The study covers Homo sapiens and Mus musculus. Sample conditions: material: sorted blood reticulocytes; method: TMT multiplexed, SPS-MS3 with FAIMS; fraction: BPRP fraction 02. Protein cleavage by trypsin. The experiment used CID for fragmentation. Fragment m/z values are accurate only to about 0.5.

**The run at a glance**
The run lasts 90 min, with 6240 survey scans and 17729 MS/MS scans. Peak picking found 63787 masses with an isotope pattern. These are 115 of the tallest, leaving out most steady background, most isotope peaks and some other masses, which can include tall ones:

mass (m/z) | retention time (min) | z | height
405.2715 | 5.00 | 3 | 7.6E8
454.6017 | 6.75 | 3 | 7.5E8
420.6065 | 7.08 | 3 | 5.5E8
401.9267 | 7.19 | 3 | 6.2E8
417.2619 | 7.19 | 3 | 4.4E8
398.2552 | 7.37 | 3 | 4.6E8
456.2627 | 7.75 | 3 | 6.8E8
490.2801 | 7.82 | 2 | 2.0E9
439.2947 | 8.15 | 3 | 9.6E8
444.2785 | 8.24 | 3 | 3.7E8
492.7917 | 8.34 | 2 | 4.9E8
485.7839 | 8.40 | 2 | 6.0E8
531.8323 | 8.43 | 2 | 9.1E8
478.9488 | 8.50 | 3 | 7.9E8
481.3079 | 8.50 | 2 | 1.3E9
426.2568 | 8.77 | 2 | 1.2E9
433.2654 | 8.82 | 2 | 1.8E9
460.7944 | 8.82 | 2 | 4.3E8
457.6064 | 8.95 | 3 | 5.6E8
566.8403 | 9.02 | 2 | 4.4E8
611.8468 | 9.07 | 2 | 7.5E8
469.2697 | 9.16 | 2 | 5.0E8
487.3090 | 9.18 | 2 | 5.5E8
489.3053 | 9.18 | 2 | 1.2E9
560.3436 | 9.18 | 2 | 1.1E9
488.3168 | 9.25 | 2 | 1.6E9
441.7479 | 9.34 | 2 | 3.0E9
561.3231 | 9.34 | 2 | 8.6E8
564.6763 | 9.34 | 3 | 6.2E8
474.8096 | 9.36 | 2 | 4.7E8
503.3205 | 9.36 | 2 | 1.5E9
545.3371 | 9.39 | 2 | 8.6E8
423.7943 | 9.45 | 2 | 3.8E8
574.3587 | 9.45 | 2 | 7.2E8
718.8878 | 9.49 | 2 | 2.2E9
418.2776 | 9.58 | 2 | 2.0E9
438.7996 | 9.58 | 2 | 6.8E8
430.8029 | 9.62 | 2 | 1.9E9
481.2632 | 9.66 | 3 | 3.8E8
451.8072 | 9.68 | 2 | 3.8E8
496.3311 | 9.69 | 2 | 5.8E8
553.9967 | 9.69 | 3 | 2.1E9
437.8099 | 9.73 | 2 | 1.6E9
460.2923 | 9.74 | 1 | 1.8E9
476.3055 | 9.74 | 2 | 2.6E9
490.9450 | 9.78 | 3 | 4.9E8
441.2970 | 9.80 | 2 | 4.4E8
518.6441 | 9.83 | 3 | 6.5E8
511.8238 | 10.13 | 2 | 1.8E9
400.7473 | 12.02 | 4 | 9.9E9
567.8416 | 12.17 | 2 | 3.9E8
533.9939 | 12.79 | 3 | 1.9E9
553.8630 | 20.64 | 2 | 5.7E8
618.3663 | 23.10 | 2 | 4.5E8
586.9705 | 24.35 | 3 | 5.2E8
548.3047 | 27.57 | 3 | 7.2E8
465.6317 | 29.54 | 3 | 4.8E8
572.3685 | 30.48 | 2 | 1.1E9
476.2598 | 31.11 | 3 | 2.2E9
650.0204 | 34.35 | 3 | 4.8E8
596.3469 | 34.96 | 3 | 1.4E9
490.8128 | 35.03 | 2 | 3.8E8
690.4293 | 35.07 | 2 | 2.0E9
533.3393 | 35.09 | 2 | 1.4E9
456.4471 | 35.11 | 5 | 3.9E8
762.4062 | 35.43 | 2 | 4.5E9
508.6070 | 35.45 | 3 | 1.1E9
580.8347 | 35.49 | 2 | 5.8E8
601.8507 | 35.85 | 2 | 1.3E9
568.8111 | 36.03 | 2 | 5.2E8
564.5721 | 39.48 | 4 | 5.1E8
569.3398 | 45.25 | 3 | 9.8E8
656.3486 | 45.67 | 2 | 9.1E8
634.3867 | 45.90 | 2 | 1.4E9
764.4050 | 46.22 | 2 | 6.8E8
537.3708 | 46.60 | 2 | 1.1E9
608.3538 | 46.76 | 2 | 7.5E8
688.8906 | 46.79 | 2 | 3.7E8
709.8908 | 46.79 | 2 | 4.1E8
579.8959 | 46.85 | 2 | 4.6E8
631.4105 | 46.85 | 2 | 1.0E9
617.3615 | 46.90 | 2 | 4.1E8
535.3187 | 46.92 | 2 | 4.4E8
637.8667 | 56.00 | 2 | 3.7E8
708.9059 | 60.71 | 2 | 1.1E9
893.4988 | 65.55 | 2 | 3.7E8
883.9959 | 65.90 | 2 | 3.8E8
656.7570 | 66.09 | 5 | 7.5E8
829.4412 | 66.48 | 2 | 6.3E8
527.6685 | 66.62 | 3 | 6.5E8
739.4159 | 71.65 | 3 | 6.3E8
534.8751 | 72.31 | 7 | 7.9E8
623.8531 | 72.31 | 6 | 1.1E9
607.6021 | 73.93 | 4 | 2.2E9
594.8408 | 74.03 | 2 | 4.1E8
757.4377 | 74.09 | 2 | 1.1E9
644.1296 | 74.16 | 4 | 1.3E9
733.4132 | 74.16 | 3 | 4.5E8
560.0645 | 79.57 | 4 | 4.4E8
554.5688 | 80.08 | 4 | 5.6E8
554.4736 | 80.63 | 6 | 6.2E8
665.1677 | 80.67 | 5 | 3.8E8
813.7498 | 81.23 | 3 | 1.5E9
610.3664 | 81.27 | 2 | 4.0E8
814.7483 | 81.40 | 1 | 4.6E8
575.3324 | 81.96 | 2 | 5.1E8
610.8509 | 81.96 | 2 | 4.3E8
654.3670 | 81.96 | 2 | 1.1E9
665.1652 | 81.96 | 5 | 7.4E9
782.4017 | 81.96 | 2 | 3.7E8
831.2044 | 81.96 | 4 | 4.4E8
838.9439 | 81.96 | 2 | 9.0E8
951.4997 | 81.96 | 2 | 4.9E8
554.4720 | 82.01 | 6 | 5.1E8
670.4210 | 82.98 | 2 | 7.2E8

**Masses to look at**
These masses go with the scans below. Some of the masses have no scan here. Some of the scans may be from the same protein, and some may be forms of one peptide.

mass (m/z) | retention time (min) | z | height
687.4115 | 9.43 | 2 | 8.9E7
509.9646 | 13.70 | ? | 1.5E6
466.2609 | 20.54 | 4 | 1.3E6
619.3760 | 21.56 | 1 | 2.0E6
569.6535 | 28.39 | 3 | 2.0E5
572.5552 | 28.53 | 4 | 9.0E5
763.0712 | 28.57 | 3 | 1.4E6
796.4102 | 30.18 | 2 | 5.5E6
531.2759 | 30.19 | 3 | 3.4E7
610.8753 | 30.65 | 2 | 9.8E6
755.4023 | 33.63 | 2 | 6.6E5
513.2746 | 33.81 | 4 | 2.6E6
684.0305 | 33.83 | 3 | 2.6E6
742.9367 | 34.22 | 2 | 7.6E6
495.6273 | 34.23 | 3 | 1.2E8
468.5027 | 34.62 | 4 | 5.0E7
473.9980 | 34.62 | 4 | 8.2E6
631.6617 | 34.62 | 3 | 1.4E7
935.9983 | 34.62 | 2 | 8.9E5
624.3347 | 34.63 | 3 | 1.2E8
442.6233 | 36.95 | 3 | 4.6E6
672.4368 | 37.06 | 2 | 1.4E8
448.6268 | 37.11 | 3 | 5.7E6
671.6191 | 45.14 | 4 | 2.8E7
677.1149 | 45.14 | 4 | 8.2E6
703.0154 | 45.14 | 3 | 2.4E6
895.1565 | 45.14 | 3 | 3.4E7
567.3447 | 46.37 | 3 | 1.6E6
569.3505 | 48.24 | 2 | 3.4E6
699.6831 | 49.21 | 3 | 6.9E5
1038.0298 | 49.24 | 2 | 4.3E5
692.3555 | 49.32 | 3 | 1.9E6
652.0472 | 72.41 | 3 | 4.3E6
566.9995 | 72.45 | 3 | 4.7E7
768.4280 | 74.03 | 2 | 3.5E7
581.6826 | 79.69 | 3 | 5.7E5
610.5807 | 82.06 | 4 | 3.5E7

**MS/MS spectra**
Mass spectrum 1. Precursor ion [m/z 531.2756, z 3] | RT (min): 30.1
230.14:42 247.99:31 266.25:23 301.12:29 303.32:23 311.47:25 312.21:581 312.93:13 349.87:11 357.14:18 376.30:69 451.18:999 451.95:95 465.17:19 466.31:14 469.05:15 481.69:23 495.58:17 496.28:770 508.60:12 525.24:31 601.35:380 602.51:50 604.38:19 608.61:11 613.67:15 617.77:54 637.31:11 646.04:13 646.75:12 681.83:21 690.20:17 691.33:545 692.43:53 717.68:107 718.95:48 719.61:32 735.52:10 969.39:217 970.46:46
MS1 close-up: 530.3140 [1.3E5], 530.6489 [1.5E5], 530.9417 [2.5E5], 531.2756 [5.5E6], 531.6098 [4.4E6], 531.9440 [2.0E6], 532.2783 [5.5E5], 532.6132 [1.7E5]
First choice: [+229.1629]-AQFDYDPQK[+229.1629] plus a sodium ion in place of a proton (+21.982 Da), site not determined, strong, 90%
Ion assignments: 451.18 is y5++ | 496.28 is b6++ | 691.33 is b4 | 601.35 is y3 | 376.30 is y1 | 692.43 is b4 isotope | 602.51 is y3 isotope | 301.12 is b1

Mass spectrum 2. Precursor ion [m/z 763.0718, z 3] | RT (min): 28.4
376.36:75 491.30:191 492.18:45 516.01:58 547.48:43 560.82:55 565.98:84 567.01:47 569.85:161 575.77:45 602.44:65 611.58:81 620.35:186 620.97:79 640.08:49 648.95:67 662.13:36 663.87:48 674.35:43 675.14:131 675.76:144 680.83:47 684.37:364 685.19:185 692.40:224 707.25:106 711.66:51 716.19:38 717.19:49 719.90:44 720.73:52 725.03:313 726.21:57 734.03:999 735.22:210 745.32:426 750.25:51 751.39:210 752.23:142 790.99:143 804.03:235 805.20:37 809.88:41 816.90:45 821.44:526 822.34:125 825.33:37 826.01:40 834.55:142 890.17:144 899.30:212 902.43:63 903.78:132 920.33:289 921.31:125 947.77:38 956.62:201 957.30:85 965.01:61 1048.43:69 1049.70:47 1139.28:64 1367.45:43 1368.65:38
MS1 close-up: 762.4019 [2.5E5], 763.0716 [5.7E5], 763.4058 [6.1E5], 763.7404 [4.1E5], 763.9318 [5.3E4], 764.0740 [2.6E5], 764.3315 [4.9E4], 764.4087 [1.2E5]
First choice: K[+229.1629]TC[+57.0215]TTVAFTQVNSEDK[+229.1629], strong, 90% / [+229.1629]-KTC[+57.0215]TTVAFTQVNSEDK[+229.1629], very weak, 10%
Same sequence; the site is what is uncertain.
Ion assignments, assuming the first: 734.03 is y11++ or b11++ | 821.44 is y5 or b5 | 684.37 is y10++ or b10++ | 725.03 is b11-H2O++ or y11-H2O++ | 692.40 is a4 | 899.30 is b14++ | 956.62 is b15++ or y15-H2O++ | 491.30 is y2 | 620.35 is y3 | 569.85 is b8++ | 890.17 is b14-H2O++ | 790.99 is b12++ | 834.55 is b13++ | 707.25 is y4 | 611.58 is b9-H2O++ | 376.36 is y1 | 1048.43 is y7 | 648.95 is y9++ | 560.82 is b8-H2O++ | 492.18 is y2 isotope

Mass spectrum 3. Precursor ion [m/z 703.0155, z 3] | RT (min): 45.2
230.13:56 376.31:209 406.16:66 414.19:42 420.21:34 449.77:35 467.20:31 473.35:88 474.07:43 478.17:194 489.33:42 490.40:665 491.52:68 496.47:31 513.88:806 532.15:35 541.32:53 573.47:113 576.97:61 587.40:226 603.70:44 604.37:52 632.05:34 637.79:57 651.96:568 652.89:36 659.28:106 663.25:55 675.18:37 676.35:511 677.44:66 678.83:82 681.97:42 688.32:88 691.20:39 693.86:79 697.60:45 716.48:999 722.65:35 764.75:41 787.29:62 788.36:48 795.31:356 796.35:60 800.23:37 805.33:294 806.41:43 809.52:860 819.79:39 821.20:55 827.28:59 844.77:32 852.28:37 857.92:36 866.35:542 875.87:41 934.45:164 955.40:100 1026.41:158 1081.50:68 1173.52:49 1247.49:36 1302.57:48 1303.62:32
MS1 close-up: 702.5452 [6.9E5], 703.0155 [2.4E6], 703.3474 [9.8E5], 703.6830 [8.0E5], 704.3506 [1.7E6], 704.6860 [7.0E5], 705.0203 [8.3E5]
First choice: [+229.1629]-HEEMAQAFEEWNK[+229.1629], very strong, 99%
Ion assignments: 716.48 is b10++ | 809.52 is b11++ | 513.88 is b7++ | 490.40 is y2 | 651.96 is b9++ | 866.35 is b12++ | 676.35 is y3 | 805.33 is y4 | 587.40 is b8++ | 376.31 is y1 | 478.17 is b6++ or b2-H2O | 934.45 is y5 | 1026.41 is b7 | 659.28 is y3-NH3 | 955.40 is b6 | 473.35 is y2-NH3 | 1081.50 is y6 | 491.52 is y2 isotope | 677.44 is y3 isotope | 787.29 is y4-H2O | 576.97 is y7++ | 827.28 is b5 | 541.32 is y6++ | 1173.52 is b8 | 1302.57 is b9 | 414.19 is b5++ | 1303.62 is b9 isotope

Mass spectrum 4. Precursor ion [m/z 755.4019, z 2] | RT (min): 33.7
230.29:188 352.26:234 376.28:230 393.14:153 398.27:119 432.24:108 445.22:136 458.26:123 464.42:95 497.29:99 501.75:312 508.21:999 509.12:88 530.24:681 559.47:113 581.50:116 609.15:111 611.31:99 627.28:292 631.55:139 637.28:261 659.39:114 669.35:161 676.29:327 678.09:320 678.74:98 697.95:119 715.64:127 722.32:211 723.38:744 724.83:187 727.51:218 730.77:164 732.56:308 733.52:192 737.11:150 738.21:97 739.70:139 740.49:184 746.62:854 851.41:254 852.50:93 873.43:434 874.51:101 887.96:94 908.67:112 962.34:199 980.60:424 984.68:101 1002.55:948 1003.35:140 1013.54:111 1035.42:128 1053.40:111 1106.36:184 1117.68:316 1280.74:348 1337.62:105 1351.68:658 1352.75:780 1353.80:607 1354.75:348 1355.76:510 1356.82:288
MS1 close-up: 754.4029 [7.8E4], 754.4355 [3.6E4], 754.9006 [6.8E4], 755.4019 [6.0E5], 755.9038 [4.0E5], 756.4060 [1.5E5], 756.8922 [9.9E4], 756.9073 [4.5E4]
First choice: no confident match

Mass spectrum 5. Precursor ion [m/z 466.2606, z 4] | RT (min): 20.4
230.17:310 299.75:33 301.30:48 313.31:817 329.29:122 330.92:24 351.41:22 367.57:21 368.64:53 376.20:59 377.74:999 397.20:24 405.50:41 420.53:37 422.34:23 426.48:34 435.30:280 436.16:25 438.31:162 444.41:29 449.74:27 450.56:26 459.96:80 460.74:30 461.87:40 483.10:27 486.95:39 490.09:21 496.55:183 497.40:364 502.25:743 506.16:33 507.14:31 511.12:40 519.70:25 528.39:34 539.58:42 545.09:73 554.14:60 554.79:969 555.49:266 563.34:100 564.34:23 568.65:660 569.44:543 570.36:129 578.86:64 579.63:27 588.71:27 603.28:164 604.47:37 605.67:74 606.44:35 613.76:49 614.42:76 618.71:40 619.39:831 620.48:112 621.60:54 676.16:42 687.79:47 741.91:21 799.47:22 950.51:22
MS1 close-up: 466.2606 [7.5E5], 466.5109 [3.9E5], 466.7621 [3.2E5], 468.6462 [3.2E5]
First choice: no confident match

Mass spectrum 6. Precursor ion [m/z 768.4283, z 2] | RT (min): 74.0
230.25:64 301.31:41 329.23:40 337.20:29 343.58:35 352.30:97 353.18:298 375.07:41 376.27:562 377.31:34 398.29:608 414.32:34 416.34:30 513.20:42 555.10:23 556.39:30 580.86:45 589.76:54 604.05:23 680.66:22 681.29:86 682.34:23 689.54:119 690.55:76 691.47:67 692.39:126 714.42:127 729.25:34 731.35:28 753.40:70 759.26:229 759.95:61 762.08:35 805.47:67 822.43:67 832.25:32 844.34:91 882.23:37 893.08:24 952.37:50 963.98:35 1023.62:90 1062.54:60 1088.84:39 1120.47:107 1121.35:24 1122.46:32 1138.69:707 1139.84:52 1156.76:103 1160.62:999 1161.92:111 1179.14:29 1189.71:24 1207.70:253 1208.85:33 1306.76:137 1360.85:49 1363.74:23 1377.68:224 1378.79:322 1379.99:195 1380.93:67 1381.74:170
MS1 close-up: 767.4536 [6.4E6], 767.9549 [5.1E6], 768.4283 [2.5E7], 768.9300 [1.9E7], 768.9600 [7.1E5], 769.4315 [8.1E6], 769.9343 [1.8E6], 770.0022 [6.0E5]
First choice: [+229.1629]-VSFELFADK[+229.1629] with a sodium ion in place of a proton (+21.982 Da); the site is not settled, strong, 90%
Ion assignments: 1160.62 is b8 | 398.29 is b2-H2O | 376.27 is y1 | 1207.70 is y8 | 759.26 is precursor-H2O++ | 714.42 is y4-NH3 | 692.39 is b4 | 1120.47 is y7 | 844.34 is y5 | 1023.62 is b7 | 805.47 is b5 | 513.20 is y2 | 301.31 is a1 | 329.23 is b1 | 377.31 is y1 isotope | 1208.85 is y8 isotope | 416.34 is b2 | 731.35 is y4 | 1121.35 is y7 isotope | 1189.71 is y8-H2O

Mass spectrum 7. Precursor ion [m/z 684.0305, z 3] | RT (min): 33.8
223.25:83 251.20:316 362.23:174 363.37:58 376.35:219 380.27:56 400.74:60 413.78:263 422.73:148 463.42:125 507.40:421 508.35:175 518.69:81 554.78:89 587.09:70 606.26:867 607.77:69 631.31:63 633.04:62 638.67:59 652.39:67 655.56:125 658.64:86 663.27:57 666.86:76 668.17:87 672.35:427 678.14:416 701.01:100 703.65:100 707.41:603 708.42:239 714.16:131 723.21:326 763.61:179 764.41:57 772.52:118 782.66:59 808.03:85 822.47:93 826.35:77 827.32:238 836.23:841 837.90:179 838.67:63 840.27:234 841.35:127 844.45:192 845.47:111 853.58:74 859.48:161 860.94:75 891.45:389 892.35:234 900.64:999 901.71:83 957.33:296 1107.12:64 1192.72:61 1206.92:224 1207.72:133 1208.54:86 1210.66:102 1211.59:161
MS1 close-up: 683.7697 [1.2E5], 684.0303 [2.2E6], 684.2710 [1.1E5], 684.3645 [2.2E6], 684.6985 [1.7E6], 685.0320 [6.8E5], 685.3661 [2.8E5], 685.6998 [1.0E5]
First choice: HLEGGC[+57.0215]SVPVAVHTVMK[+229.1629], very strong, 99%
Ion assignments: 900.64 is y15++ | 606.26 is y3 or y9++ | 836.23 is y14++ | 707.41 is y4 | 672.35 is b13++ | 507.40 is y2 | 678.14 is precursor-H2O+++ | 891.45 is y15-H2O++ | 723.21 is b14++ | 251.20 is b2 | 957.33 is y16++ | 708.42 is y4 isotope | 840.27 is b8 | 376.35 is y1 | 844.45 is y5 | 837.90 is b16++ | 763.61 is b15-H2O++ | 508.35 is y2 isotope | 362.23 is b3-H2O | 422.73 is y5++ | 714.16 is b14-H2O++ | 841.35 is b8 isotope | 655.56 is y10++ | 772.52 is b15++ | 845.47 is y5 isotope | 1210.66 is y9 | 822.47 is b8-H2O | 223.25 is a2 | 518.69 is b10++ | 826.35 is y5-H2O | 1192.72 is y9-H2O | 638.67 is y16+++ | 363.37 is b3-H2O isotope | 663.27 is b13-H2O++ | 380.27 is b3

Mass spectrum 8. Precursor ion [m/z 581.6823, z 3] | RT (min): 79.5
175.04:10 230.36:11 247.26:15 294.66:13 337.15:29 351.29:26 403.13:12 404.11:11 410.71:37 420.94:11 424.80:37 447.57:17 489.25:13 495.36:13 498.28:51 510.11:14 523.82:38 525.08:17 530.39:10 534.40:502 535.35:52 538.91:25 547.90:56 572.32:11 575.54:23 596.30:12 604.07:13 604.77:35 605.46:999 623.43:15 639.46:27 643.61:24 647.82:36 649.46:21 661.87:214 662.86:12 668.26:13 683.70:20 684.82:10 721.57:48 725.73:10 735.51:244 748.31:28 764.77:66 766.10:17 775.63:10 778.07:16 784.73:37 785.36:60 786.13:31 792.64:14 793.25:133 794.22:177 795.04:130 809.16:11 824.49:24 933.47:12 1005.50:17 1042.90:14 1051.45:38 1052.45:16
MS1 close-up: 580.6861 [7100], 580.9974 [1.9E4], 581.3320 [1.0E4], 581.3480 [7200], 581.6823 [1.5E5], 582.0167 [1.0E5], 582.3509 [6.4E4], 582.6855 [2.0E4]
First choice: [+229.1629]-K[+229.1629]GGFFVDLFVR, very strong, 99%
Ion assignments: 605.46 is b7++ | 534.40 is y4 | 735.51 is b9++ | 661.87 is b8++ | 547.90 is b6++ | 535.35 is y4 isotope | 498.28 is b5++ | 424.80 is b4++ | 748.31 is y6 | 351.29 is b3++ | 538.91 is b6-H2O++ | 649.46 is y5

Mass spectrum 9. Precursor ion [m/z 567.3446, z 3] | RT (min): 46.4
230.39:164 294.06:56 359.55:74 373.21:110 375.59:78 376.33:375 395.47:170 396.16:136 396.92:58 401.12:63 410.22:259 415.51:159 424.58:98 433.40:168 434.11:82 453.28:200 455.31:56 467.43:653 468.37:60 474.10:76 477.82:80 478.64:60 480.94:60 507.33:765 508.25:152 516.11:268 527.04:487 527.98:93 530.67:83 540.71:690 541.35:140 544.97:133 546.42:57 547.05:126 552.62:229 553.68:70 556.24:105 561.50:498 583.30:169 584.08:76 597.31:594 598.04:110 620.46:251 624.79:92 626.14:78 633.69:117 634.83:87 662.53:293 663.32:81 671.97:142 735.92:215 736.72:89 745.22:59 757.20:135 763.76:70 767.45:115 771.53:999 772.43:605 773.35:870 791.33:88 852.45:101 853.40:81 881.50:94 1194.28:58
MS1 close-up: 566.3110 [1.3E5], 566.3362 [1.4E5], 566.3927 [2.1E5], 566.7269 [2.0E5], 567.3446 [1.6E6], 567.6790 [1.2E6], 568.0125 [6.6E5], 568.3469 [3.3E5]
First choice: [+229.1629]-K[+229.1629]MTNFIMK[+229.1629], very strong, 99%
Ion assignments: 507.33 is y2 | 540.71 is b5++ | 467.43 is b4++ | 597.31 is b6++ | 561.50 is precursor-H2O+++ | 376.33 is y1 | 410.22 is b3++ | 620.46 is y3 | 508.25 is y2 isotope | 767.45 is y4 | 881.50 is y5

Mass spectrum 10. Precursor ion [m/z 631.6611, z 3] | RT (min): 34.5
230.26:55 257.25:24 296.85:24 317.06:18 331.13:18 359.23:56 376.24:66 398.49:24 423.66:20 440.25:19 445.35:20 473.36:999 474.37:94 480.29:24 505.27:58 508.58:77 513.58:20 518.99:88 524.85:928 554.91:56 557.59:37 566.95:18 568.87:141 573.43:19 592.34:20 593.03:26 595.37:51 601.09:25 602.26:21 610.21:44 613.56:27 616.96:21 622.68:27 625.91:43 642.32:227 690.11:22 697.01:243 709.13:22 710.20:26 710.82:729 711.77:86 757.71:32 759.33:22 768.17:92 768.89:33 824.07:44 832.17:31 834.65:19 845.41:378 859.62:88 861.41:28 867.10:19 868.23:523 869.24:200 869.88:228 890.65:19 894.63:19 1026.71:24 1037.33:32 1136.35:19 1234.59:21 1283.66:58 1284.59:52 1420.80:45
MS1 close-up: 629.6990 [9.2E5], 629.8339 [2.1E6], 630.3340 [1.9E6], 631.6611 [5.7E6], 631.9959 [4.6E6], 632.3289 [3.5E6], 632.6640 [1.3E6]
First choice: [+229.1629]-ENPC[+57.0215]DAVVFHPK[+229.1629] with a sodium ion in place of a proton (+21.982 Da) (unlocalised), strong, 90%
Ion assignments: 473.36 is y2 or b2 | 710.82 is y10++ or b10++ | 642.32 is b9++ | 568.87 is b8++ | 768.17 is y11++ | 518.99 is b7++ | 376.24 is y1 | 1283.66 is b9 | 359.23 is b1 | 1284.59 is b9 isotope | 1026.71 is y7 | 445.35 is a2

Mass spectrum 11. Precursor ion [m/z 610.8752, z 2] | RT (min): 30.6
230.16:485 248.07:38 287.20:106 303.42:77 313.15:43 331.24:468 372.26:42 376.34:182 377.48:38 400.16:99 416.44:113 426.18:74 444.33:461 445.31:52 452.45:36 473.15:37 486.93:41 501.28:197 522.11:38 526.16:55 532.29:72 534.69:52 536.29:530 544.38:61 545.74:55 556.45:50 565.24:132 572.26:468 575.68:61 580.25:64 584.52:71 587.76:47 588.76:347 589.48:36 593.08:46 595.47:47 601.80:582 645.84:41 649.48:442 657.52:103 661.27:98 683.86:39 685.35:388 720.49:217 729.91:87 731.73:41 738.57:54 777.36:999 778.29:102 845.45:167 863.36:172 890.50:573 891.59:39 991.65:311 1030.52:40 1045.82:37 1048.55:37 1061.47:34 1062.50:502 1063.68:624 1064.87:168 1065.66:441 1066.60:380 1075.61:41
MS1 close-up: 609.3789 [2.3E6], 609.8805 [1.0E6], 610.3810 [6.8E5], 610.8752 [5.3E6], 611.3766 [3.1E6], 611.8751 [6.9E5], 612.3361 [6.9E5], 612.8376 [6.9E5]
First choice: [+229.1629]-TIGAIC[+57.0215]K[+229.1629], very strong, 99%
Ion assignments: 777.36 is y5 | 601.80 is precursor-H2O++ | 890.50 is y6 | 536.29 is y2 | 572.26 is b4 | 331.24 is b1 | 444.33 is b2 | 649.48 is y3 | 685.35 is b5 | 720.49 is y4 | 501.28 is b3 | 376.34 is y1 | 845.45 is b6 | 416.44 is a2 | 657.52 is a5 | 778.29 is y5 isotope | 426.18 is b2-H2O | 544.38 is a4 | 445.31 is b2 isotope | 891.59 is y6 isotope | 377.48 is y1 isotope

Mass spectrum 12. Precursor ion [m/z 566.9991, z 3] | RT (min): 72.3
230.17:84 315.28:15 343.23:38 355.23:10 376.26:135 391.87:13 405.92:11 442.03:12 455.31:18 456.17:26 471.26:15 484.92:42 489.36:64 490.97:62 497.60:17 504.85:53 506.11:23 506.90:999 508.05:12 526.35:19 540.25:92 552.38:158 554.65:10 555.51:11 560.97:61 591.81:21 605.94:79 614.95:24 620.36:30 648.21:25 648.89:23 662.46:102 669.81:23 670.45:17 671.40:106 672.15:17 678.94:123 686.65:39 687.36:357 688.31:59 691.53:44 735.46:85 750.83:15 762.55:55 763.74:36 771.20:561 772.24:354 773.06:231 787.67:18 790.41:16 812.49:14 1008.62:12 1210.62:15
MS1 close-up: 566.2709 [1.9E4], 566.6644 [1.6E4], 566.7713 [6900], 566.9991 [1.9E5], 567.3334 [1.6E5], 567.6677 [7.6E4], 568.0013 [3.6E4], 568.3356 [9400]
First choice: none found

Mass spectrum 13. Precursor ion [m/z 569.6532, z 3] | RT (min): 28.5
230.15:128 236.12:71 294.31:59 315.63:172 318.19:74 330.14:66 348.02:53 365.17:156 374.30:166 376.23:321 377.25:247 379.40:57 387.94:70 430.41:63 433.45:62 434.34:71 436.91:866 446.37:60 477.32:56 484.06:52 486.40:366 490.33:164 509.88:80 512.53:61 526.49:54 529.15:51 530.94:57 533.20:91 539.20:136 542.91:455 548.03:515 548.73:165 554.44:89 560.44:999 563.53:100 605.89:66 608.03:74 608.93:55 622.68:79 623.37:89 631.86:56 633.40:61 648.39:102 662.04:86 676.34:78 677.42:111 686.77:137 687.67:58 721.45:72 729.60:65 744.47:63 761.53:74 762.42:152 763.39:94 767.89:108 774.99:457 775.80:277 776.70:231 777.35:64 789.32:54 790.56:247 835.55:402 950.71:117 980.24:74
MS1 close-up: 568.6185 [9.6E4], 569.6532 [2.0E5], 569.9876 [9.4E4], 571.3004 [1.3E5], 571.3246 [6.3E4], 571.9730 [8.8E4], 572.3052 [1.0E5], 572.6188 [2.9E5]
First choice: [+229.1629]-K[+229.1629]AVDVLC[+57.0215]QC[+57.0215]R, very strong, 99%
Ion assignments: 560.44 is y9++ | 436.91 is b4++ | 542.91 is b6++ | 835.55 is y6 | 486.40 is b5++ | 686.77 is b8++ | 623.37 is y4 or b7++ | 318.19 is y2-NH3 | 729.60 is a3 | 294.31 is b1++ | 379.40 is b3++

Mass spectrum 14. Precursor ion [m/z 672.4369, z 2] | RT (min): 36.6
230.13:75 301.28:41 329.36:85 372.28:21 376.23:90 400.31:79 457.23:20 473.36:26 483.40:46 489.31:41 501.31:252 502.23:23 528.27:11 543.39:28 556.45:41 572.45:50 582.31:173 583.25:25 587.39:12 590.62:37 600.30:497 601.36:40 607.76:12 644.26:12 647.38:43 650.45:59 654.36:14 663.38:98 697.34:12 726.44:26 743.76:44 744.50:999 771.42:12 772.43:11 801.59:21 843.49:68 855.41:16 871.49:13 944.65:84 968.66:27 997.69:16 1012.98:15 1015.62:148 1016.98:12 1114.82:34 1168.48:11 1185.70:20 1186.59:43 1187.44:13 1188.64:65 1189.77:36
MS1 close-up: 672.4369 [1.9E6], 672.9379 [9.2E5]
First choice: [+229.1629]-VATVPGTLK[+229.1629], very strong, 99%
Ion assignments: 744.50 is y5 | 600.30 is b4 | 501.31 is b3 | 582.31 is b4-H2O | 1015.62 is y8 | 663.38 is precursor-H2O++ | 376.23 is y1 | 329.36 is b1 | 944.65 is y7 | 400.31 is b2 | 843.49 is y6 | 483.40 is b3-H2O | 647.38 is y4 | 489.31 is y2 | 301.28 is a1 | 601.36 is b4 isotope | 968.66 is b8 | 473.36 is a3 | 583.25 is b4-H2O isotope | 502.23 is b3 isotope | 372.28 is a2

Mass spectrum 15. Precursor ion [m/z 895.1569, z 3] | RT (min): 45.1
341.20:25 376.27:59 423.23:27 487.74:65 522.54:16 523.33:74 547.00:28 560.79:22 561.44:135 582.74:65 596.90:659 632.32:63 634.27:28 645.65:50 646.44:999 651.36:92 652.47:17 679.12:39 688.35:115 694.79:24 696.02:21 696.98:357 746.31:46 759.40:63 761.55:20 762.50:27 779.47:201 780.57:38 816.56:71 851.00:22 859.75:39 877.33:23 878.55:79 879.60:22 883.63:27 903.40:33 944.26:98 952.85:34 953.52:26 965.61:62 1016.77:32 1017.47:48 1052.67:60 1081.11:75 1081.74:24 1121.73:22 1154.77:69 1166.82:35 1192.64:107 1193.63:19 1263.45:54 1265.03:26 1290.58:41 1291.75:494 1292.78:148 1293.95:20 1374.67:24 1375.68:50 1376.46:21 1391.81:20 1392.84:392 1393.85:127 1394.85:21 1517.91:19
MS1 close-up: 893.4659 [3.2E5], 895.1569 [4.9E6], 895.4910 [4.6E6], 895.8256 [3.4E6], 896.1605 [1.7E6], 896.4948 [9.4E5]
First choice: [+229.1629]-EK[+229.1629]EEFAVPENSSVQQFK[+229.1629], very strong, 99%
Ion assignments: 646.44 is b7++ | 596.90 is b6++ | 1291.75 is b7 | 1392.84 is y10 | 696.98 is y10++ | 779.47 is y4 | 1292.78 is b7 isotope | 561.44 is b5++ | 1393.85 is y10 isotope | 1192.64 is b6 | 944.26 is b13-H2O++ | 651.36 is y3 | 878.55 is y5 | 1081.11 is b15++ | 523.33 is y2 | 816.56 is b10++ | 759.40 is b9++ | 965.61 is y6 | 1052.67 is y7 | 376.27 is y1 | 1375.68 is y10-NH3 | 780.57 is y4 isotope | 903.40 is b12++ | 423.23 is b3++ | 762.50 is y4-NH3 | 879.60 is y5 isotope | 1121.73 is b5 | 851.00 is b11-H2O++ | 761.55 is y4-H2O | 1193.63 is b6 isotope | 1517.91 is b9 | 652.47 is y3 isotope

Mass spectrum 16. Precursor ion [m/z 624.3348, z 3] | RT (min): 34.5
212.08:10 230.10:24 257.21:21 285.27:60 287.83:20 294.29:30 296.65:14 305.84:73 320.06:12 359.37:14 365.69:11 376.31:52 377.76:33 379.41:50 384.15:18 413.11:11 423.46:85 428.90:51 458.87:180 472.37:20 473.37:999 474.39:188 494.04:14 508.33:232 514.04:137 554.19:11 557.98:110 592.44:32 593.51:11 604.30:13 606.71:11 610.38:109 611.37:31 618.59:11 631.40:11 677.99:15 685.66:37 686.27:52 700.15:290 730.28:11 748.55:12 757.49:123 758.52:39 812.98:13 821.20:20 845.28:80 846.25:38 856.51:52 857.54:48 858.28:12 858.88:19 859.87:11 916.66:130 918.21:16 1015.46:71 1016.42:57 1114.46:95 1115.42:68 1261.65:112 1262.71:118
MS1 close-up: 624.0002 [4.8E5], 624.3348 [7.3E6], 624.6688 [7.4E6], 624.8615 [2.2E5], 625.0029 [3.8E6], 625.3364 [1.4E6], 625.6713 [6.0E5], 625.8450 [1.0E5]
Against scan 10, this peptide measures about 21.98 Da lighter. The peaks in common include that scan's y1. Shifted by that mass, divided by the ion's charge: scan 10's b7++ to 508.33, b8++ to 557.98, b9 to 1261.65.
First choice: [+229.1629]-ENPC[+57.0215]DAVVFHPK[+229.1629], very strong, 99%
Ion assignments: 473.37 is y2 | 700.15 is y10++ or b10++ | 508.33 is b7++ | 474.39 is y2 isotope | 458.87 is b6++ | 514.04 is y7++ | 757.49 is y4 | 1261.65 is b9 | 557.98 is b8++ | 610.38 is y3 | 1114.46 is b8 | 423.46 is b5++ | 845.28 is b5 | 305.84 is y3++ | 1015.46 is b7 | 1115.42 is b8 isotope | 1016.42 is b7 isotope | 376.31 is y1 | 856.51 is y5 | 379.41 is y4++ | 758.52 is y4 isotope | 846.25 is b5 isotope | 592.44 is y3-H2O | 611.37 is y3 isotope | 593.51 is y3-H2O isotope

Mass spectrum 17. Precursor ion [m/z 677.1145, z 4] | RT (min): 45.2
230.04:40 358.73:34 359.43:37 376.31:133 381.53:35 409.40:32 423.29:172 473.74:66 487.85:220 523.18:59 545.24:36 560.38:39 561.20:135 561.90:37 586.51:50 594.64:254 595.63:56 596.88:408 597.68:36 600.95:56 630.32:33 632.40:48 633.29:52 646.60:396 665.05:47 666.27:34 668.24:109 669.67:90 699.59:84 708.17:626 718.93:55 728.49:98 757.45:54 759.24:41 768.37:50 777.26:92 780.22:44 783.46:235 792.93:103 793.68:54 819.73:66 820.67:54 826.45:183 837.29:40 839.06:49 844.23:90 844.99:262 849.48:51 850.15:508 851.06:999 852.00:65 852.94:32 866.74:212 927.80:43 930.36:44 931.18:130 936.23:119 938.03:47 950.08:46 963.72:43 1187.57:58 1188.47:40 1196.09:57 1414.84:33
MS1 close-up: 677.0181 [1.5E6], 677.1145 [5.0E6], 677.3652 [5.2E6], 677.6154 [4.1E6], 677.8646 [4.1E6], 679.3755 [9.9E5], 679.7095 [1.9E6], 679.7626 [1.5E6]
First choice: none found

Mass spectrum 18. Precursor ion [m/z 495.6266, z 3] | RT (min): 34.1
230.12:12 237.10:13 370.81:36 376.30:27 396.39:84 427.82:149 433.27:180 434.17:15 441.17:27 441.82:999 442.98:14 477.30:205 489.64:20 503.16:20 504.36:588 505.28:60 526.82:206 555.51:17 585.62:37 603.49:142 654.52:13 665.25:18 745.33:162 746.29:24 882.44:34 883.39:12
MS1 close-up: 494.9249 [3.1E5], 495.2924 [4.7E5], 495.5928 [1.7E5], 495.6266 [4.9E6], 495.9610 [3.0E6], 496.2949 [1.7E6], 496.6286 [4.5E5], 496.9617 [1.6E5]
First choice: [+229.1629]-ELLC[+57.0215]HVAGK[+229.1629], very strong, 99%
Ion assignments: 441.82 is b5++ | 504.36 is y3 | 526.82 is b7++ | 433.27 is y2 | 745.33 is b4 | 603.49 is y4 | 505.28 is y3 isotope | 585.62 is b3 | 370.81 is y5++ | 882.44 is b5 | 376.30 is y1 | 746.29 is b4 isotope | 434.17 is y2 isotope | 883.39 is b5 isotope

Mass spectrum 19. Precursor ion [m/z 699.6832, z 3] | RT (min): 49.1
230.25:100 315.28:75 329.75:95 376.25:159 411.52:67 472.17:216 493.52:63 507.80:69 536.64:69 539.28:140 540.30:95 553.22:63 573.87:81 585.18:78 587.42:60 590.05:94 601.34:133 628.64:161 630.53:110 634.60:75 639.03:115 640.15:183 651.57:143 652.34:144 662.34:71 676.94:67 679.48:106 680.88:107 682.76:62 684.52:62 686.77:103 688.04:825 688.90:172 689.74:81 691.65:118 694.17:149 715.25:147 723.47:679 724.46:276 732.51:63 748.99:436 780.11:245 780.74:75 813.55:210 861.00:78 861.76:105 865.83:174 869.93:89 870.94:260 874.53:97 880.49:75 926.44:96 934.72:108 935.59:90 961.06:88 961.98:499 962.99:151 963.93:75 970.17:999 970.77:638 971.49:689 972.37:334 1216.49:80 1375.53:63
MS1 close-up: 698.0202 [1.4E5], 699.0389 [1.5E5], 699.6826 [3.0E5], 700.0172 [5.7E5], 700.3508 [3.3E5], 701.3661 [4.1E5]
First choice: [+229.1629]-LEENYNMNDALYK[+229.1629] with a sodium ion in place of a proton (+21.982 Da); the site is not settled, strong, 90%
Ion assignments: 688.04 is b9++ | 723.47 is y4 or b10++ | 748.99 is y10++ | 780.11 is b11++ | 472.17 is b2 | 813.55 is y11++ | 376.25 is y1 | 715.25 is b4 | 652.34 is y3 | 539.28 is y2 | 601.34 is b3 | 691.65 is y9++ | 861.76 is b12++ | 315.28 is a1 | 682.76 is y9-H2O++

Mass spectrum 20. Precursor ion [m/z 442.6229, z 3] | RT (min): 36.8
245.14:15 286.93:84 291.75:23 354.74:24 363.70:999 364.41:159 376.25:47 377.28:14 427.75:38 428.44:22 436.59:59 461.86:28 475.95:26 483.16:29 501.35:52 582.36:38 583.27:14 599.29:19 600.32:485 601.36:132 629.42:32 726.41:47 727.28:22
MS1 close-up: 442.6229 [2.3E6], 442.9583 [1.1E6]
Relative to scan 14, the neutral mass is about 18.01 Da lighter. Shared peaks include scan 14's b3, b4 and y1. Shifted by that mass: that scan's y4 to 629.42, y5 to 726.41.
First choice: [+229.1629]-VATVPGT[-18.0106]LK[+229.1629], strong, 90%
Ion assignments: 363.70 is y5++ | 600.32 is b4 | 601.36 is b4 isotope | 286.93 is y3++ | 501.35 is b3 | 726.41 is y5 | 376.25 is y1 | 582.36 is b4-H2O | 629.42 is y4 | 475.95 is b8++ | 354.74 is y5-H2O++ | 291.75 is b4-H2O++ | 727.28 is y5 isotope | 377.28 is y1 isotope | 583.27 is b4-H2O isotope

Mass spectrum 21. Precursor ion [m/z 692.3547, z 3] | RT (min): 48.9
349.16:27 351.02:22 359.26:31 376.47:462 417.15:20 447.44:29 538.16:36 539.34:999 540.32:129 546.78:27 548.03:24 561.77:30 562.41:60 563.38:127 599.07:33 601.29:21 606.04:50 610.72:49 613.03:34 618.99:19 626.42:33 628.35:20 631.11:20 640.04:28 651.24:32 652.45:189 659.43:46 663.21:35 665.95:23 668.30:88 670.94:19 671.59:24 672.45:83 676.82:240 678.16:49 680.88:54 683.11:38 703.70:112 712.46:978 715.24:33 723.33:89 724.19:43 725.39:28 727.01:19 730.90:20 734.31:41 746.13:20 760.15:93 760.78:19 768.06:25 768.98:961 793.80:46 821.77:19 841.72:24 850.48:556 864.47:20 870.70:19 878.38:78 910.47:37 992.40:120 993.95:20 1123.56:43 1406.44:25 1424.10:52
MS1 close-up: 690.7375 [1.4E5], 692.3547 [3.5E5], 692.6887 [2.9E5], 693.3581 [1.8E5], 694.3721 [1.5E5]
Relative to scan 19, this peptide measures about 21.99 Da lighter. Recurring here: scan 19's b3, b4, y1, y2 and y3. Shifted by that mass, divided by the ion's charge: scan 19's b9++ to 676.82, b11++ to 768.98, b12++ to 850.48, y9++ to 680.88.
First choice: [+229.1629]-LEENYNMNDALYK[+229.1629], very strong, 99%
Ion assignments: 539.34 is y2 | 712.46 is b10++ | 768.98 is b11++ | 850.48 is b12++ | 376.47 is y1 | 676.82 is b9++ | 652.45 is y3 | 540.32 is y2 isotope | 992.40 is b6 | 760.15 is b11-H2O++ | 723.33 is y4 | 878.38 is b5 | 562.41 is b7++ | 680.88 is y9++ | 1123.56 is b7 | 724.19 is y4 isotope | 715.24 is b4 | 359.26 is y1-NH3 | 601.29 is b3

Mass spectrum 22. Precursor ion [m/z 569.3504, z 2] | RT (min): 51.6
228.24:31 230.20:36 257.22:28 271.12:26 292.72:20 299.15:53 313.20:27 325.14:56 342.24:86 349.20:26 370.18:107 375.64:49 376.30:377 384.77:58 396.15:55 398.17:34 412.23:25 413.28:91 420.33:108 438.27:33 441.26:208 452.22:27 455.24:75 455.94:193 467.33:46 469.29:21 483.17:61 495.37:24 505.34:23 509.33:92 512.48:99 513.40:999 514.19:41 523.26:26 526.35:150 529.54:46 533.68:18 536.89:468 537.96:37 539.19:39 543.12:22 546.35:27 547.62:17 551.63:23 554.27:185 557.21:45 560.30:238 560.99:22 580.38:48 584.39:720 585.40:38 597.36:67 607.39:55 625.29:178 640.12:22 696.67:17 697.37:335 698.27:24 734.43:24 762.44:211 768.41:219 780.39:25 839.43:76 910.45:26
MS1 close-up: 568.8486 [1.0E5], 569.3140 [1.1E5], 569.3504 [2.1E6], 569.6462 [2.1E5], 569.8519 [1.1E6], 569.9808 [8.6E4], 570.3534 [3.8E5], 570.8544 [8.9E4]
First choice: unidentified

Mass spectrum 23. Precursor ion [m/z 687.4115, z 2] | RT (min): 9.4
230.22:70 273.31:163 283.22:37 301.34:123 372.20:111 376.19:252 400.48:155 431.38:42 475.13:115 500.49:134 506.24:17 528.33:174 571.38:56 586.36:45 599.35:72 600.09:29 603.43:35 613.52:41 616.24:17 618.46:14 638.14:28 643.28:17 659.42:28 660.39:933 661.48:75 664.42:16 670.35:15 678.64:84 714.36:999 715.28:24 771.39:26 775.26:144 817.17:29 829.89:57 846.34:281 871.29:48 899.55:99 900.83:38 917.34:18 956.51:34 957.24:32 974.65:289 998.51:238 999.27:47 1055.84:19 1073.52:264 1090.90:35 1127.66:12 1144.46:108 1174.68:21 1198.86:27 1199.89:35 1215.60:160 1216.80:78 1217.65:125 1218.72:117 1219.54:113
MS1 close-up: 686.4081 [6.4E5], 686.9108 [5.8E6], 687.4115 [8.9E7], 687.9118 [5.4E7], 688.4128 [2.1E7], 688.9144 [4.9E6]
First choice: [+229.1629]-AVQADGQVK[+229.1629], very strong, 99%
Ion assignments: 714.36 is b5 | 660.39 is y4 | 974.65 is y7 | 846.34 is y6 | 1073.52 is y8 | 376.19 is y1 | 998.51 is b8 | 528.33 is b3 | 273.31 is a1 | 400.48 is b2 | 775.26 is y5 | 500.49 is a3 | 301.34 is b1 | 475.13 is y2 | 372.20 is a2 | 899.55 is b7 | 678.64 is precursor-H2O++ | 661.48 is y4 isotope | 599.35 is b4 | 571.38 is a4 | 586.36 is y3-NH3 | 603.43 is y3 | 956.51 is y7-H2O | 771.39 is b6 | 715.28 is b5 isotope

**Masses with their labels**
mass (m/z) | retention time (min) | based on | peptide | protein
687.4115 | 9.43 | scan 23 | [+229.1629]-AVQADGQVK[+229.1629] | Pdcd6ip
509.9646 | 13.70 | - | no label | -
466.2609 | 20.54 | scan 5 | no label | -
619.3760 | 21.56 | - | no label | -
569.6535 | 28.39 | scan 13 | [+229.1629]-K[+229.1629]AVDVLC[+57.0215]QC[+57.0215]R | Arih1
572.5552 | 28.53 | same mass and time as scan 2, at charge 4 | K[+229.1629]TC[+57.0215]TTVAFTQVNSEDK[+229.1629] (site uncertain) | Rpl7a
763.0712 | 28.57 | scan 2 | K[+229.1629]TC[+57.0215]TTVAFTQVNSEDK[+229.1629] (site uncertain) | Rpl7a
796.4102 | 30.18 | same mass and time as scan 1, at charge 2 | [+229.1629]-AQFDYDPQK[+229.1629] with a sodium ion in place of a proton (+21.982 Da); the site is not settled | Mpp1
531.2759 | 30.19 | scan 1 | [+229.1629]-AQFDYDPQK[+229.1629] and a sodium ion in place of a proton (+21.982 Da), position not fixed by the fragments | Mpp1
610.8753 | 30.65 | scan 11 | [+229.1629]-TIGAIC[+57.0215]K[+229.1629] | Hmbs
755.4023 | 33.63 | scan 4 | no label | -
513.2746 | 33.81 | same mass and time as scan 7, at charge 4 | HLEGGC[+57.0215]SVPVAVHTVMK[+229.1629] | Hmbs
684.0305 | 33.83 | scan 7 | HLEGGC[+57.0215]SVPVAVHTVMK[+229.1629] | Hmbs
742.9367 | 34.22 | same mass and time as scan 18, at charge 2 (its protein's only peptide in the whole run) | [+229.1629]-ELLC[+57.0215]HVAGK[+229.1629] | Plaat3 (rests on one peptide)
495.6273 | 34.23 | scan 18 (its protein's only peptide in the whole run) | [+229.1629]-ELLC[+57.0215]HVAGK[+229.1629] | Plaat3 (rests on one peptide)
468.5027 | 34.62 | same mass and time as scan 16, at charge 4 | [+229.1629]-ENPC[+57.0215]DAVVFHPK[+229.1629] | Hmbs
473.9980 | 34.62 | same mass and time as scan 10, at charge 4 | [+229.1629]-ENPC[+57.0215]DAVVFHPK[+229.1629] with a sodium ion in place of a proton (+21.982 Da); the site is not settled | Hmbs
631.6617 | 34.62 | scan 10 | [+229.1629]-ENPC[+57.0215]DAVVFHPK[+229.1629] with a sodium ion in place of a proton (+21.982 Da); the site is not settled | Hmbs
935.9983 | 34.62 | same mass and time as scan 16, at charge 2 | [+229.1629]-ENPC[+57.0215]DAVVFHPK[+229.1629] | Hmbs
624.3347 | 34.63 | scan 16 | [+229.1629]-ENPC[+57.0215]DAVVFHPK[+229.1629] | Hmbs
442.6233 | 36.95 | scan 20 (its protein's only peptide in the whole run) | [+229.1629]-VATVPGT[-18.0106]LK[+229.1629] | Rpl7 (rests on one peptide)
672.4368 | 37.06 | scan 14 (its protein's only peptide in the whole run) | [+229.1629]-VATVPGTLK[+229.1629] | Rpl7 (rests on one peptide)
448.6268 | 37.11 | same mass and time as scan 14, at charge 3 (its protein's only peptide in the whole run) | [+229.1629]-VATVPGTLK[+229.1629] | Rpl7 (rests on one peptide)
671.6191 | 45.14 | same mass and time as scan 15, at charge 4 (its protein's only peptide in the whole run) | [+229.1629]-EK[+229.1629]EEFAVPENSSVQQFK[+229.1629] | Ubqln1 (or a close relative) (rests on one peptide)
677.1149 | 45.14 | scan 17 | no label | -
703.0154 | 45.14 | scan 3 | [+229.1629]-HEEMAQAFEEWNK[+229.1629] | Pgd
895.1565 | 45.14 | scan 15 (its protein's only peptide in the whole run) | [+229.1629]-EK[+229.1629]EEFAVPENSSVQQFK[+229.1629] | Ubqln1 (or a close relative) (rests on one peptide)
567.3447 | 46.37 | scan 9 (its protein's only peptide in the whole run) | [+229.1629]-K[+229.1629]MTNFIMK[+229.1629] | Tut7 (or a close relative) (rests on one peptide)
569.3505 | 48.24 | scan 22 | no label | -
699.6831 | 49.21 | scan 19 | [+229.1629]-LEENYNMNDALYK[+229.1629], carrying a sodium ion in place of a proton (+21.982 Da) at an undetermined site | Serpinb6
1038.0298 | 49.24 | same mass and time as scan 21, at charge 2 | [+229.1629]-LEENYNMNDALYK[+229.1629] | Serpinb6
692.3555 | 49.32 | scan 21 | [+229.1629]-LEENYNMNDALYK[+229.1629] | Serpinb6
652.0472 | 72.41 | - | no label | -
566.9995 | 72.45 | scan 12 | no label | -
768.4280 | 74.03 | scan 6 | [+229.1629]-VSFELFADK[+229.1629], carrying a sodium ion in place of a proton (+21.982 Da) at an undetermined site | Ppia
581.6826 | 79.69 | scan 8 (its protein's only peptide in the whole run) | [+229.1629]-K[+229.1629]GGFFVDLFVR | Naa20 (rests on one peptide)
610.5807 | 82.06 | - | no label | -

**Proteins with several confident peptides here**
- Scans 7, 10, 11 and 16: 3 peptides of Porphobilinogen deaminase (Hmbs, P22907). These scans cover residues 109-115, 117-128 and 256-272 of its 361 residues.